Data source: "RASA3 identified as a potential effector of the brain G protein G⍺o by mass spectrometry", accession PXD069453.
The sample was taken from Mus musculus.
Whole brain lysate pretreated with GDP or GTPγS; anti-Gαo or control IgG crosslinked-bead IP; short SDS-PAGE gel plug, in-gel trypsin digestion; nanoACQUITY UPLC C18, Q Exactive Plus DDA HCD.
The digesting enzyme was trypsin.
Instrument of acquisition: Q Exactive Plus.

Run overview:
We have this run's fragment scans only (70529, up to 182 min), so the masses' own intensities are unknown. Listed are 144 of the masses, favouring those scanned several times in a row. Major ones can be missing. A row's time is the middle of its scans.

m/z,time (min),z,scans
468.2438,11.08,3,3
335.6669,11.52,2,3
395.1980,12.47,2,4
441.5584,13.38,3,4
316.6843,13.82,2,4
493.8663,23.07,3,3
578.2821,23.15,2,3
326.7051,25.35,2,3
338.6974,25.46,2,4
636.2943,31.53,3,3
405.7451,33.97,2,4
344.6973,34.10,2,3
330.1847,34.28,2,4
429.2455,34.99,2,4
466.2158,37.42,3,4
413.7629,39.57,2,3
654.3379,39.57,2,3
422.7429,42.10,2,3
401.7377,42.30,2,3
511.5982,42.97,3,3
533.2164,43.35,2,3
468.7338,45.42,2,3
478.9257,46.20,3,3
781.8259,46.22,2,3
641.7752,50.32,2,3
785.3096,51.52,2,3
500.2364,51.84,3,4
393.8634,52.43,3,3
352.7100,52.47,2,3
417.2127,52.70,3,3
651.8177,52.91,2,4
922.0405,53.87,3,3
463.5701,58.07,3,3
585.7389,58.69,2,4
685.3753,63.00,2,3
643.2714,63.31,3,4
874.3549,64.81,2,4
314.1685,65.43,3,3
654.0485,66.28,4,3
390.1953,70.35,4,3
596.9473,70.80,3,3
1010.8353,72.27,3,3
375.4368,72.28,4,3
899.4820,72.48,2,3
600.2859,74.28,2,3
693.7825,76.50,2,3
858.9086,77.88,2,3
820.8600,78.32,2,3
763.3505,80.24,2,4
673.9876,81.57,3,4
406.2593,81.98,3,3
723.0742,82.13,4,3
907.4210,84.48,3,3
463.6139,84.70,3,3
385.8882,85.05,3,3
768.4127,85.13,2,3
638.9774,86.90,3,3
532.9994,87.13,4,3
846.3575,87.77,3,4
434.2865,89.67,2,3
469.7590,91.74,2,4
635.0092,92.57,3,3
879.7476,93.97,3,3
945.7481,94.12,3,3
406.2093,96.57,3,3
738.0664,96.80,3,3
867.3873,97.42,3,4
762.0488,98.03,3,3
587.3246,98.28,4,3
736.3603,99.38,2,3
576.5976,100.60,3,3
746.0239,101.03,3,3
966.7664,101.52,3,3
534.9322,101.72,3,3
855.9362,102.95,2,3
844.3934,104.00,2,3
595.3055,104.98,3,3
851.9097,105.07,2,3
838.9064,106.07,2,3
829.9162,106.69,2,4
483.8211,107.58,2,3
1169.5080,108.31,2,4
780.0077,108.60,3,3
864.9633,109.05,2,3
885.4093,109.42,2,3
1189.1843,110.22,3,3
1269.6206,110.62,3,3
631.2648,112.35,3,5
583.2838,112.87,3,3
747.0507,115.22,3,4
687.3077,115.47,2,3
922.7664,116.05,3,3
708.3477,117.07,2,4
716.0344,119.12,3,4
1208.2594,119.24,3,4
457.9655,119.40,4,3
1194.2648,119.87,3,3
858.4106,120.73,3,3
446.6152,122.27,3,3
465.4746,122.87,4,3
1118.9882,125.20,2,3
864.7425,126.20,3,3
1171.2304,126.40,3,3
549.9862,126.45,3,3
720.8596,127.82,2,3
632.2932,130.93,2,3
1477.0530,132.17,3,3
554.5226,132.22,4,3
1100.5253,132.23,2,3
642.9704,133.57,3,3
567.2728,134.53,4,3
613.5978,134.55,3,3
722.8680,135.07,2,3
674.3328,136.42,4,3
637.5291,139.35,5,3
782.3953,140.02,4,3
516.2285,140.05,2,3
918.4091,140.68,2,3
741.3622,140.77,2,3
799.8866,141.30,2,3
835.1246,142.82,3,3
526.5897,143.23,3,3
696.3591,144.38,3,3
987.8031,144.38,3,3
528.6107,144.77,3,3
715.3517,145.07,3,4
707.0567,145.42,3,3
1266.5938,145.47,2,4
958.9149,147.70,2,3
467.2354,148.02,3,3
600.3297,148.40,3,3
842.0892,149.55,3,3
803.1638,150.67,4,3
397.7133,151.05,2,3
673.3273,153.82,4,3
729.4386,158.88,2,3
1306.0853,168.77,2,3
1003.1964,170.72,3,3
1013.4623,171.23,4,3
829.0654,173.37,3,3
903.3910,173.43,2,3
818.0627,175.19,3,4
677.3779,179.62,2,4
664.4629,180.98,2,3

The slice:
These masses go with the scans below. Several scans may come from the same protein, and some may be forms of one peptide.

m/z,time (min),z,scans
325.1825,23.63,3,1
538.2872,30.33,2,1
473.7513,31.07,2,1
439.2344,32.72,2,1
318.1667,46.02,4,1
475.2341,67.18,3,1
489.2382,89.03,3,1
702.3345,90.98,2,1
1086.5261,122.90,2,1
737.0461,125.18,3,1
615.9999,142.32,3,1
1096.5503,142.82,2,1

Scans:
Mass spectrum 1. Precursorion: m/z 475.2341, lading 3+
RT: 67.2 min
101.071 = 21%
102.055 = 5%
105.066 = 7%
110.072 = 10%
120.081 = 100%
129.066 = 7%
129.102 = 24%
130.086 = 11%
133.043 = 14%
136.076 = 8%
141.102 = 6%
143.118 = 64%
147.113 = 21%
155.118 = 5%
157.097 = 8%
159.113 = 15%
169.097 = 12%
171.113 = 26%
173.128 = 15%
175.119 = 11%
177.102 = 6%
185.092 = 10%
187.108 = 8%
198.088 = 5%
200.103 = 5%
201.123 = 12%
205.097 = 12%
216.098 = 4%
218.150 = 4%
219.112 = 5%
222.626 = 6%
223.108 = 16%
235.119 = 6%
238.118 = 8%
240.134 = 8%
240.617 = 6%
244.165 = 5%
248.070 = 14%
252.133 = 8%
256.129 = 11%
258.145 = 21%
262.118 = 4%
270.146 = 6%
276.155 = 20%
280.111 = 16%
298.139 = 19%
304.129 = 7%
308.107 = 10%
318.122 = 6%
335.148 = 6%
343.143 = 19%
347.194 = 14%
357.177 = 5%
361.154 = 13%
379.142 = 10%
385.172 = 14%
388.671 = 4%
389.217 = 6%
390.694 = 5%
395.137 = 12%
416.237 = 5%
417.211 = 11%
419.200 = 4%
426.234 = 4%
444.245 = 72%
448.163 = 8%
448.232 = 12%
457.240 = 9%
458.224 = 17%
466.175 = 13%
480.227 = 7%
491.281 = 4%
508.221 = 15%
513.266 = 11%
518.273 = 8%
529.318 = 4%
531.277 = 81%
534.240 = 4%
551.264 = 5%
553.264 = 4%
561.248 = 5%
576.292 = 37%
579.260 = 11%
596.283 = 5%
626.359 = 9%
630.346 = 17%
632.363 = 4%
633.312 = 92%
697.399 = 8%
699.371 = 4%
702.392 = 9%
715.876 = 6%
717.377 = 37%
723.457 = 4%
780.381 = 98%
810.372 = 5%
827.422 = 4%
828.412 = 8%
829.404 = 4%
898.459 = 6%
Annotation:
ion	m/z
y1	147.11
y2	276.16
y3	347.19
y4	444.25
y4(2+)	222.63
y5	531.28
y6	630.35
y7	717.38
b2	201.12
b3	361.15
b4	508.22
b5	579.26
y1-18	129.10
y1-17	130.09
y2-18	258.15
y4-18	426.23
y5-18	513.27
y7-18	699.37
y8-18	827.42
y8-17	828.41
y9-18	898.46
b3-18	343.14
b5-18	561.25
a2	173.13
a4	480.23
a5	551.26
int(SPA-18)	238.12
int(SPA)	256.13
int(PAE)	298.14
int(C(+57.02)FA)	379.14
int(SPAE)	385.17
int(SC(+57.02)F)	395.14
int(SC(+57.02)FA)	466.18
imm(Q)	101.07
imm(E)	102.06
imm(F)	120.08
imm(C(cam))	133.04
Proposed peptide: LSC(+57.02)FAQSVSPAEK
Confidence: almost certain, 99%
Alternative assignments: none in contention
From: Fascin (Fscn1, Q61553)

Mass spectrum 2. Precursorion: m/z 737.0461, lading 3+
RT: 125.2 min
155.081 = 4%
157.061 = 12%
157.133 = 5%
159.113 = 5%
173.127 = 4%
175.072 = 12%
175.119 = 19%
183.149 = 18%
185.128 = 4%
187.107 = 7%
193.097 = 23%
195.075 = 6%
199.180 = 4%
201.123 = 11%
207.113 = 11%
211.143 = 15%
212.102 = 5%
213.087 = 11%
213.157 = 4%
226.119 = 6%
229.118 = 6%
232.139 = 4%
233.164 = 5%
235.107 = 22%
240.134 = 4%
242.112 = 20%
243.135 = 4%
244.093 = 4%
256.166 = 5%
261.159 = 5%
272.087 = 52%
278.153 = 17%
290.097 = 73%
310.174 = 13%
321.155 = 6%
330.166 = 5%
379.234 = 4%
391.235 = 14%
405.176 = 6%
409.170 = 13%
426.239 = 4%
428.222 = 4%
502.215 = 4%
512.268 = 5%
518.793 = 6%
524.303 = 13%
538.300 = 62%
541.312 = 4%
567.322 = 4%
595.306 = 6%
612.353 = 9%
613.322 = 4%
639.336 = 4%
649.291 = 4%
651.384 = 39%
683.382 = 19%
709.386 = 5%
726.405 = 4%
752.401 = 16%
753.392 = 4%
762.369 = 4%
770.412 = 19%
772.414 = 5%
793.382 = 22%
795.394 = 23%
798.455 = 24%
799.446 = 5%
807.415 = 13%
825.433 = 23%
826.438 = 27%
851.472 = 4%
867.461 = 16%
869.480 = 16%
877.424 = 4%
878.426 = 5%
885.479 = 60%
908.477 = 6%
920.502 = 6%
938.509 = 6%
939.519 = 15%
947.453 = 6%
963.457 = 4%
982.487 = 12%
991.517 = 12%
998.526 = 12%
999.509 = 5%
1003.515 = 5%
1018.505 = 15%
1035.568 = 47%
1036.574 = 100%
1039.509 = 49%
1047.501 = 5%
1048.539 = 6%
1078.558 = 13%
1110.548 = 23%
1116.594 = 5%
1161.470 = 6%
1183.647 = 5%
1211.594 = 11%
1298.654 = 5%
Annotation:
ion	m/z
y2	278.15
y3	391.24
y4	538.30
y5	651.38
y7	867.46
y8	982.49
y9	1039.51
y10	1110.55
y11	1211.59
b4	428.22
b5	541.31
b6	612.35
b7	683.38
b8	770.41
b9	869.48
b10	998.53
b2-17	226.12
b8-18	752.40
b8-17	753.39
b9-18	851.47
b9-18(2+)	426.24
int(AGD)	244.09
int(LAA)	256.17
int(VET)	330.17
Proposed peptide: KNGQLAASVETAGDSELFLMK
Confidence: almost certain, 99%
Alternative assignments: none in contention
From: Fascin (Fscn1, Q61553)
Apparently also in the isolation window: SSDFPLSVDTIYK [z=2] - b2 175.07, b3 290.10, y2 310.17, y4 524.30, y5 639.34, y7 825.43, y9 1035.57

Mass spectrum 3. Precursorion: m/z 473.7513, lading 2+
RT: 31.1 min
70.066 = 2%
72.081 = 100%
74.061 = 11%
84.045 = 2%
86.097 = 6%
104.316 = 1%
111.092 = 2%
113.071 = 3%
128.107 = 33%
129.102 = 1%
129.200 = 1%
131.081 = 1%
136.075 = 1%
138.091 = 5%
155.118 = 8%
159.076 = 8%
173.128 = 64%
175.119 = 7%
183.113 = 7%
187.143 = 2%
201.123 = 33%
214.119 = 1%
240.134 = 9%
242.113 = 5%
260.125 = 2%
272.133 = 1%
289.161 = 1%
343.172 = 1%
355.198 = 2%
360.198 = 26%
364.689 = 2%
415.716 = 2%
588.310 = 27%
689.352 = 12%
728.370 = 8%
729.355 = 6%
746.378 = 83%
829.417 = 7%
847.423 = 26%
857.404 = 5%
Annotation:
ion	m/z
y1	175.12
y2	289.16
y3	360.20
y5	588.31
y6	689.35
y7	746.38
y8	847.42
b2	201.12
y2-17	272.13
y3-17	343.17
y7-18	728.37
y7-17	729.36
y7-18(2+)	364.69
y8-18	829.42
b2-18	183.11
b3-18	240.13
a2	173.13
int(TG-28)	131.08
int(TG)	159.08
int(TGT-18)	242.11
int(TGT)	260.13
imm(V)	72.08
imm(T)	74.06
imm(L/I)	86.10
Proposed peptide: VTGTLDANR
Confidence: almost certain, 99%
Alternative assignments: none in contention
From: Fascin (Fscn1, Q61553)

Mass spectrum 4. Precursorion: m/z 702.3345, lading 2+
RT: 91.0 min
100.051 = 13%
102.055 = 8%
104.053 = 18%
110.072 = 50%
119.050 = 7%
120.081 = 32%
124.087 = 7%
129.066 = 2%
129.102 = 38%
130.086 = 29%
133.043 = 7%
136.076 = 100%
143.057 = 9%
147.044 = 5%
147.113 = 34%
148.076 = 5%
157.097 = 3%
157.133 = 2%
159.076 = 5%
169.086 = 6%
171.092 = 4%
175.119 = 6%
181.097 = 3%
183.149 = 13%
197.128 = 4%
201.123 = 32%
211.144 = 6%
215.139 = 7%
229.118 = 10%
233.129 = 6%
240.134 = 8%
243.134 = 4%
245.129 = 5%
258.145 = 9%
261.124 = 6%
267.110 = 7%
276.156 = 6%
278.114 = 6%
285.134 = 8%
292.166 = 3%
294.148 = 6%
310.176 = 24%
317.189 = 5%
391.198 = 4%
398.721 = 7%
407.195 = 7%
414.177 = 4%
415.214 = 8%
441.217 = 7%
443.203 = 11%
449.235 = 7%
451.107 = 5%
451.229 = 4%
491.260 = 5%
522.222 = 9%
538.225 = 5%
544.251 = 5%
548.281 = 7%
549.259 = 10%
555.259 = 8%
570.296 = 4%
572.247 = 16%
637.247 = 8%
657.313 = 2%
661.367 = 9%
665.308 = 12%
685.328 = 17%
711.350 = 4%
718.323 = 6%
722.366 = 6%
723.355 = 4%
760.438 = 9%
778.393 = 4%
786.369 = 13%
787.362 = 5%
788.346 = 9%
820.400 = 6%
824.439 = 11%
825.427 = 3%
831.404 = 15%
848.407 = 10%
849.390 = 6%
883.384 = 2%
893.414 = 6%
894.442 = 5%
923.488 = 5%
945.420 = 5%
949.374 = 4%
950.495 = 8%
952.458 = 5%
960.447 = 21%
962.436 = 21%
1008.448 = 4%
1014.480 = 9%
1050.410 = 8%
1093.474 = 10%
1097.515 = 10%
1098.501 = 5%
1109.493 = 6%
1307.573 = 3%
Annotation: no assignments
Proposed peptide: no reliable match

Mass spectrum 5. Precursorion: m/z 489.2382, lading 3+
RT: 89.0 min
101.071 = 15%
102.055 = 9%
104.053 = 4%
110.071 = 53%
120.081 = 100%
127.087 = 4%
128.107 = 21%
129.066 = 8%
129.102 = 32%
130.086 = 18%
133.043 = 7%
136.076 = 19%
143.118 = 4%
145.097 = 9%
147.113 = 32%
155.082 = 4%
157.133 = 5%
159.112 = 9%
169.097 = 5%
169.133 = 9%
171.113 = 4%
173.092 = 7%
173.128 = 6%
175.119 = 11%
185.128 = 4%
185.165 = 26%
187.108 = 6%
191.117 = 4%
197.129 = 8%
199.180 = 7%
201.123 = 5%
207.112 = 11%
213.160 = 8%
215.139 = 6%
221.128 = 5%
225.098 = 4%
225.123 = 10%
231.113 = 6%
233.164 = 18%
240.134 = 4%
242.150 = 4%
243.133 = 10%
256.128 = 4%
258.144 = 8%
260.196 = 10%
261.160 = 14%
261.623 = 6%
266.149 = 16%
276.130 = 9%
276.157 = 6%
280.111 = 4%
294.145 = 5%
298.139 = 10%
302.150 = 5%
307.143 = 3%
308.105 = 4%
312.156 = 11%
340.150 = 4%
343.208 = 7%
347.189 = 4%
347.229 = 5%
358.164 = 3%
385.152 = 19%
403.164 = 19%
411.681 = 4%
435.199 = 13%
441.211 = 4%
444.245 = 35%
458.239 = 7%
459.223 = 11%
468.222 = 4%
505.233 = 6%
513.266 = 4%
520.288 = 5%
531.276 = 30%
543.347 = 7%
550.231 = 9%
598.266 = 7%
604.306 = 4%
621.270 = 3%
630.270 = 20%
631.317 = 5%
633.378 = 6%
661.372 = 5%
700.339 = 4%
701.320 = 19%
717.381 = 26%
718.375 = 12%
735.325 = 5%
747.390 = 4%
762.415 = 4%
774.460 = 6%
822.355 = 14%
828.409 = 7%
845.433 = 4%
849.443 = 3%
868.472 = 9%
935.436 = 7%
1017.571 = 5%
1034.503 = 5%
Against scan 1, the neutral mass is about 42.01 Da heavier. The peaks in common include scan 1's y1, y2, y3, y4, y5 and y7. Shifted by that mass: that scan's b2 to 243.13, b3 to 403.16, b4 to 550.23, b5 to 621.27.
Annotation:
ion	m/z
y1	147.11
y2	276.16
y3	347.19
y4	444.25
y5	531.28
y7	717.38
y8	845.43
b2	243.13
b3	403.16
b4	550.23
b5	621.27
b8	935.44
y1-18	129.10
y1-17	130.09
y2-18	258.14
y5-18	513.27
y8-17	828.41
b2-18	225.12
b3-18	385.15
a1	128.11
a2	215.14
int(SPA)	256.13
int(PAE)	298.14
imm(Q)	101.07
imm(E)	102.06
imm(F)	120.08
imm(C(cam))	133.04
Proposed peptide: (+42.01)-LSC(+57.02)FAQSVSPAEK
Confidence: highly likely, 90%
Alternative assignments: none in contention
From: Fascin (Fscn1, Q61553)

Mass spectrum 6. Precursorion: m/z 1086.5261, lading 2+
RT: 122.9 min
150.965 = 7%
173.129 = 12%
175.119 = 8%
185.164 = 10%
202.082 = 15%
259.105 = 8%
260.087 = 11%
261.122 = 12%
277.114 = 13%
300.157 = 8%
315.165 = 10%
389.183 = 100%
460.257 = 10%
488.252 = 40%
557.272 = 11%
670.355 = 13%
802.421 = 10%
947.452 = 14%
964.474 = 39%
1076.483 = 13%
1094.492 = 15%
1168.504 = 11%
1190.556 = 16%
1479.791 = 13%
Annotation: no assignments
Proposed peptide: unknown

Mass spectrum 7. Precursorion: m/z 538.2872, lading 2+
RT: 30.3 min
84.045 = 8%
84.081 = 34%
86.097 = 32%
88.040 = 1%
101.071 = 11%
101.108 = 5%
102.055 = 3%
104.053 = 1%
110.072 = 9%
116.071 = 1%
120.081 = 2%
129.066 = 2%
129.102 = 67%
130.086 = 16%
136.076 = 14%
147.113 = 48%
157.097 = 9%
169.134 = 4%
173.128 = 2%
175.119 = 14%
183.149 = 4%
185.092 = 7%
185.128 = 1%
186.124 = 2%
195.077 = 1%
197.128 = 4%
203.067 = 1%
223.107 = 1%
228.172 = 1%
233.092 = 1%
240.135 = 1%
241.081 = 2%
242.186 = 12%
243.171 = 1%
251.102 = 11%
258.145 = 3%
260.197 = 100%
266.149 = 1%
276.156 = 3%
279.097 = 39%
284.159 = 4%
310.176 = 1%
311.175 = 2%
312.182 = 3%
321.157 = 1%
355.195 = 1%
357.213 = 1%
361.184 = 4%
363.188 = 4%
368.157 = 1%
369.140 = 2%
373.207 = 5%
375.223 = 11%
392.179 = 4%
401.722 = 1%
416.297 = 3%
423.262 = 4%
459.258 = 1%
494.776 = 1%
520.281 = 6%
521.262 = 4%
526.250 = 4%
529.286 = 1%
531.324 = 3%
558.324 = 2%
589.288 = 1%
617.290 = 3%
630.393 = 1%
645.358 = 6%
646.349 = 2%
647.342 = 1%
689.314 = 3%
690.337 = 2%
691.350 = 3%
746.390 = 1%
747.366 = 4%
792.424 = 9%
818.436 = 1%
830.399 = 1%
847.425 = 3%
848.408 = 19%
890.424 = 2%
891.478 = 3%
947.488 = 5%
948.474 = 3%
Annotation:
ion	m/z
y1	175.12
y3	361.18
y5	589.29
y6	690.34
y7	747.37
y8	848.41
y9	947.49
b2	228.17
y8-18	830.40
a1	101.11
parent-18(2+)	529.29
imm(K-17)	84.08
imm(L/I)	86.10
imm(D)	88.04
Proposed peptide: KVTGTLDAN(+0.98)R
Confidence: highly likely, 85%
Alternative assignments: other, less likely, 15%
From: Fascin (Fscn1, Q61553)

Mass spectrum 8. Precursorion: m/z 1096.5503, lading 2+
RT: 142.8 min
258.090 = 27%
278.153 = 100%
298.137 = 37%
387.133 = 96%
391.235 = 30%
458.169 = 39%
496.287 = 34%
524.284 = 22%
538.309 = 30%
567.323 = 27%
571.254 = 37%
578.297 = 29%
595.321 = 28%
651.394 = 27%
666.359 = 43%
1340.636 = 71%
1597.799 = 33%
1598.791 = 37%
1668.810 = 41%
Annotation:
ion	m/z
y2	278.15
y3	391.24
y4	538.31
y5	651.39
y12	1340.64
y15	1597.80
y16	1668.81
b5	524.28
b6	595.32
b7	666.36
b6-17	578.30
a5	496.29
a6	567.32
y15+i	1598.79
Proposed peptide: KN(-17.03)GQLAASVETAGDSELFLMK
Confidence: less likely, 30%
Alternative assignments: KNGQ(-17.03)LAASVETAGDSELFLMK, less likely, 5%; other, more likely than not, 65%
Too few site-determining ions to place the modification firmly.
From: Fascin (Fscn1, Q61553), if the peptide is right

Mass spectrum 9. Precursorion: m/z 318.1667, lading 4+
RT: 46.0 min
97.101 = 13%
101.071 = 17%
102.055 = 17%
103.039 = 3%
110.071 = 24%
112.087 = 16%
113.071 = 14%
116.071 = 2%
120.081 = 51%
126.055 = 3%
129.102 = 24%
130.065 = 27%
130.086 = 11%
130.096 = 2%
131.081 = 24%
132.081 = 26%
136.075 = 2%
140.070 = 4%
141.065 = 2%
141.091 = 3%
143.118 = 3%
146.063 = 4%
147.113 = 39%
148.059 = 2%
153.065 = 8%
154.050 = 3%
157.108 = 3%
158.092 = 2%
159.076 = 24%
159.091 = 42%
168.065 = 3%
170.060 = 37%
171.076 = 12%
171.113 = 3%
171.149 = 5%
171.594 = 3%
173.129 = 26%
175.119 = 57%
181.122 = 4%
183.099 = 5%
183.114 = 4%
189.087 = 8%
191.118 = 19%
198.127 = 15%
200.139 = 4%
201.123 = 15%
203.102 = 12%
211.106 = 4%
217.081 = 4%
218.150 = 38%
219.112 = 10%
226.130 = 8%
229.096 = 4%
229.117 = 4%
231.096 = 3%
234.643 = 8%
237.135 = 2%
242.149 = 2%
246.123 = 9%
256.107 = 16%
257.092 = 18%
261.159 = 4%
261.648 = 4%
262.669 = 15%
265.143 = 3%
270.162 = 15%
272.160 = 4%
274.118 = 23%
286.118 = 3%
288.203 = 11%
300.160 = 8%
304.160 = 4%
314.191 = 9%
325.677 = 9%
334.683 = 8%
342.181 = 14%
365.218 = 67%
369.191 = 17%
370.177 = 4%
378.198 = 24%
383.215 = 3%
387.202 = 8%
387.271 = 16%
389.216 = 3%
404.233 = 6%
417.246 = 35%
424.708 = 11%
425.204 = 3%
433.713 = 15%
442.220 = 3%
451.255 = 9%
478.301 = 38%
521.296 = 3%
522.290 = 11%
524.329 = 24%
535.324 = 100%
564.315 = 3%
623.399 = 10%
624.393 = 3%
Annotation:
ion	m/z
y1	175.12
y3(2+)	234.64
y4(2+)	270.16
y5(2+)	334.68
y6(2+)	378.20
b2	274.12
b3	387.20
y1-18	157.11
y1-17	158.09
y2-17	314.19
y3-17	451.26
y3-17(2+)	226.13
y4-17	522.29
y4-17(2+)	261.65
y5-18(2+)	325.68
y7-17(2+)	433.71
b2-18	256.11
b3-18	369.19
a2	246.12
imm(Q)	101.07
imm(E)	102.06
imm(H)	110.07
imm(R-17)	112.09
imm(W)	159.09
Proposed peptide: WSLQSEAHRR
Confidence: almost certain, 99%
Alternative assignments: none in contention
From: Fascin (Fscn1, Q61553)

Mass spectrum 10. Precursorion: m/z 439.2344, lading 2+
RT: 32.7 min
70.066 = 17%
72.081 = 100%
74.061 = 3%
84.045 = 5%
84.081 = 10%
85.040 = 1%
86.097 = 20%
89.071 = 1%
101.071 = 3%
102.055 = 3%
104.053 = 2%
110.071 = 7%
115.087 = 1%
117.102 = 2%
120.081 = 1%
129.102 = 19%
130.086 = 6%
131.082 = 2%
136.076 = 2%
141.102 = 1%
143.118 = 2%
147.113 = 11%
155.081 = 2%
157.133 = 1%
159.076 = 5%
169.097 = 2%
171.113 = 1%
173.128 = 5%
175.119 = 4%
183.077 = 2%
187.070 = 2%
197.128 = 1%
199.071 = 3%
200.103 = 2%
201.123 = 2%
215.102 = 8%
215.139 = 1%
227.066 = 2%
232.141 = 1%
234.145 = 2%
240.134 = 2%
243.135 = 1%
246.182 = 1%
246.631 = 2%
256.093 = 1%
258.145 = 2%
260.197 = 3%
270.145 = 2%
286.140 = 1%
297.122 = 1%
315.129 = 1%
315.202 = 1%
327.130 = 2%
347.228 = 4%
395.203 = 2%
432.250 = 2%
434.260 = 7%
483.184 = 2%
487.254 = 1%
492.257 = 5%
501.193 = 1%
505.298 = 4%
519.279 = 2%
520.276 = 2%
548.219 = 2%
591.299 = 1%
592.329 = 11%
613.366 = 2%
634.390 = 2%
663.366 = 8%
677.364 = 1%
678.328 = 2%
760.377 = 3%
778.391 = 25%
Annotation:
ion	m/z
y1	147.11
y2	260.20
y3	347.23
y4	434.26
y5	505.30
y6	592.33
y7	663.37
y8	778.39
b2	215.10
b3	286.14
y1-18	129.10
y1-17	130.09
y8-18	760.38
a3	258.15
int(AS-28)	131.08
int(AS)	159.08
int(SL-28)	173.13
int(N(+0.98)A)	187.07
int(SL)	201.12
imm(V)	72.08
imm(K-17)	84.08
imm(L/I)	86.10
Proposed peptide: VN(+0.98)ASASSLK
Confidence: almost certain, 99%
Alternative assignments: none in contention
From: Fascin (Fscn1, Q61553)

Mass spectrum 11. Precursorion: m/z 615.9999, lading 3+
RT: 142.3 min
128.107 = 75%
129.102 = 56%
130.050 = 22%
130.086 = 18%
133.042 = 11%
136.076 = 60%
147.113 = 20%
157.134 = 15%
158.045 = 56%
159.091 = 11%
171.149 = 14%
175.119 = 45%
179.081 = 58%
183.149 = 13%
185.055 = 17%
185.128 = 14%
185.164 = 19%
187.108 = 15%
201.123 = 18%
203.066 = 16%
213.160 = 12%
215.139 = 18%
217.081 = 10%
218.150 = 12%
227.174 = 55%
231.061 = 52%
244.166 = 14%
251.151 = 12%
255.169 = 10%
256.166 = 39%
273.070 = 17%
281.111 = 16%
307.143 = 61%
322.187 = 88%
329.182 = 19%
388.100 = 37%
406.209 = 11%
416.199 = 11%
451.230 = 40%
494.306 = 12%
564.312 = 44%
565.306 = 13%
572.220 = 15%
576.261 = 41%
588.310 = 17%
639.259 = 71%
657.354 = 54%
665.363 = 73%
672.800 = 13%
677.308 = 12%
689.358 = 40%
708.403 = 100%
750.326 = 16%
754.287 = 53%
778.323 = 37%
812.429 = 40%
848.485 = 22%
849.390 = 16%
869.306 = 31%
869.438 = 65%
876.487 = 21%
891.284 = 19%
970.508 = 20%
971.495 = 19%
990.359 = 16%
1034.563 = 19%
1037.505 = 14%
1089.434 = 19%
Annotation:
ion	m/z
y1	175.12
y2	322.19
y3	451.23
y4	564.31
y5	665.36
y6	812.43
y8	970.51
b2	255.17
b6	708.40
b8	876.49
b10	1034.56
a1	128.11
a2	227.17
Proposed peptide: (+42.01)-LVARPEPATGFTLEFR
Confidence: more likely than not, 75%
Alternative assignments: other, less likely, 25%
From: Fascin (Fscn1, Q61553), if the peptide is right

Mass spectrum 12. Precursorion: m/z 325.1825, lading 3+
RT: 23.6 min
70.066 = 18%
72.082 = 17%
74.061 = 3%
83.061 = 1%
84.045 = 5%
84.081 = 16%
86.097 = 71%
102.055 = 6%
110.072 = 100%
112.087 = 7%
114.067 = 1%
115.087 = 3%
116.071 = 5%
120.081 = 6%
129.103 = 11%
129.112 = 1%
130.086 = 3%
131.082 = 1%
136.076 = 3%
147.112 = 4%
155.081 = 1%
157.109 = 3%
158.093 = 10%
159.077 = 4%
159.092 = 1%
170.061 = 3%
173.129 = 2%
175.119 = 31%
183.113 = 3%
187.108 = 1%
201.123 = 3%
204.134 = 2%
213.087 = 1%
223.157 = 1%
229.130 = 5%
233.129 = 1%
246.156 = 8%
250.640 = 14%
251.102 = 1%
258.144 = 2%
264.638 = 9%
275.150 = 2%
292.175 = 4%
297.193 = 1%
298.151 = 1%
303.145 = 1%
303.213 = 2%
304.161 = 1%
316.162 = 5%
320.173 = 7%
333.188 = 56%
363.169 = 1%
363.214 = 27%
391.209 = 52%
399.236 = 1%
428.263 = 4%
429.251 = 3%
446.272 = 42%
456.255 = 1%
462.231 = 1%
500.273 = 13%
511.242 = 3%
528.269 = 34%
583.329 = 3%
Annotation:
ion	m/z
y1	175.12
y2	246.16
y3	333.19
y4	446.27
y5	583.33
b2	320.17
b3	391.21
b4	528.27
b4(2+)	264.64
y1-18	157.11
y1-17	158.09
y2-17	229.13
y3-17	316.16
y4-18	428.26
b2-17	303.15
b4-17	511.24
a1	129.11
a2	292.18
a3	363.21
a4	500.27
int(SA-28)	131.08
int(SA)	159.08
int(LS-28)	173.13
int(LS-18)	183.11
int(LS)	201.12
imm(L/I)	86.10
imm(H)	110.07
imm(R-17)	112.09
imm(Y)	136.08
Proposed peptide: RYAHLSAR
Confidence: almost certain, 99%
Alternative assignments: none in contention
From: Fascin (Fscn1, Q61553)

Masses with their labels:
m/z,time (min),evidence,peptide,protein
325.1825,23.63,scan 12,RYAHLSAR,Fscn1
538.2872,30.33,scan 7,KVTGTLDAN(+0.98)R,Fscn1
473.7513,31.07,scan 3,VTGTLDANR,Fscn1
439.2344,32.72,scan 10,VN(+0.98)ASASSLK,Fscn1
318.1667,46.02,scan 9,WSLQSEAHRR,Fscn1
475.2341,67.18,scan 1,LSC(+57.02)FAQSVSPAEK,Fscn1
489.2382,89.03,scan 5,(+42.01)-LSC(+57.02)FAQSVSPAEK,Fscn1
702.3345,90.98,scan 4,not assigned,-
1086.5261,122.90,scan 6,not assigned,-
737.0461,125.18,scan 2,KNGQLAASVETAGDSELFLMK,Fscn1
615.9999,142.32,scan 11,(+42.01)-LVARPEPATGFTLEFR (uncertain),"Fscn1, if the peptide is right"
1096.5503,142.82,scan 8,KN(-17.03)GQLAASVETAGDSELFLMK (only a guess),"Fscn1, if the peptide is right"

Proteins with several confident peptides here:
- Scans 1, 2, 3, 5, 7, 9, 10 and 12: 7 peptides of Fascin (Fscn1, Q61553). These scans cover residues 33-41, 101-110, 119-131, 151-158, 359-379 and 399-408 of its 493 residues. Scans 8 and 11 may belong here too.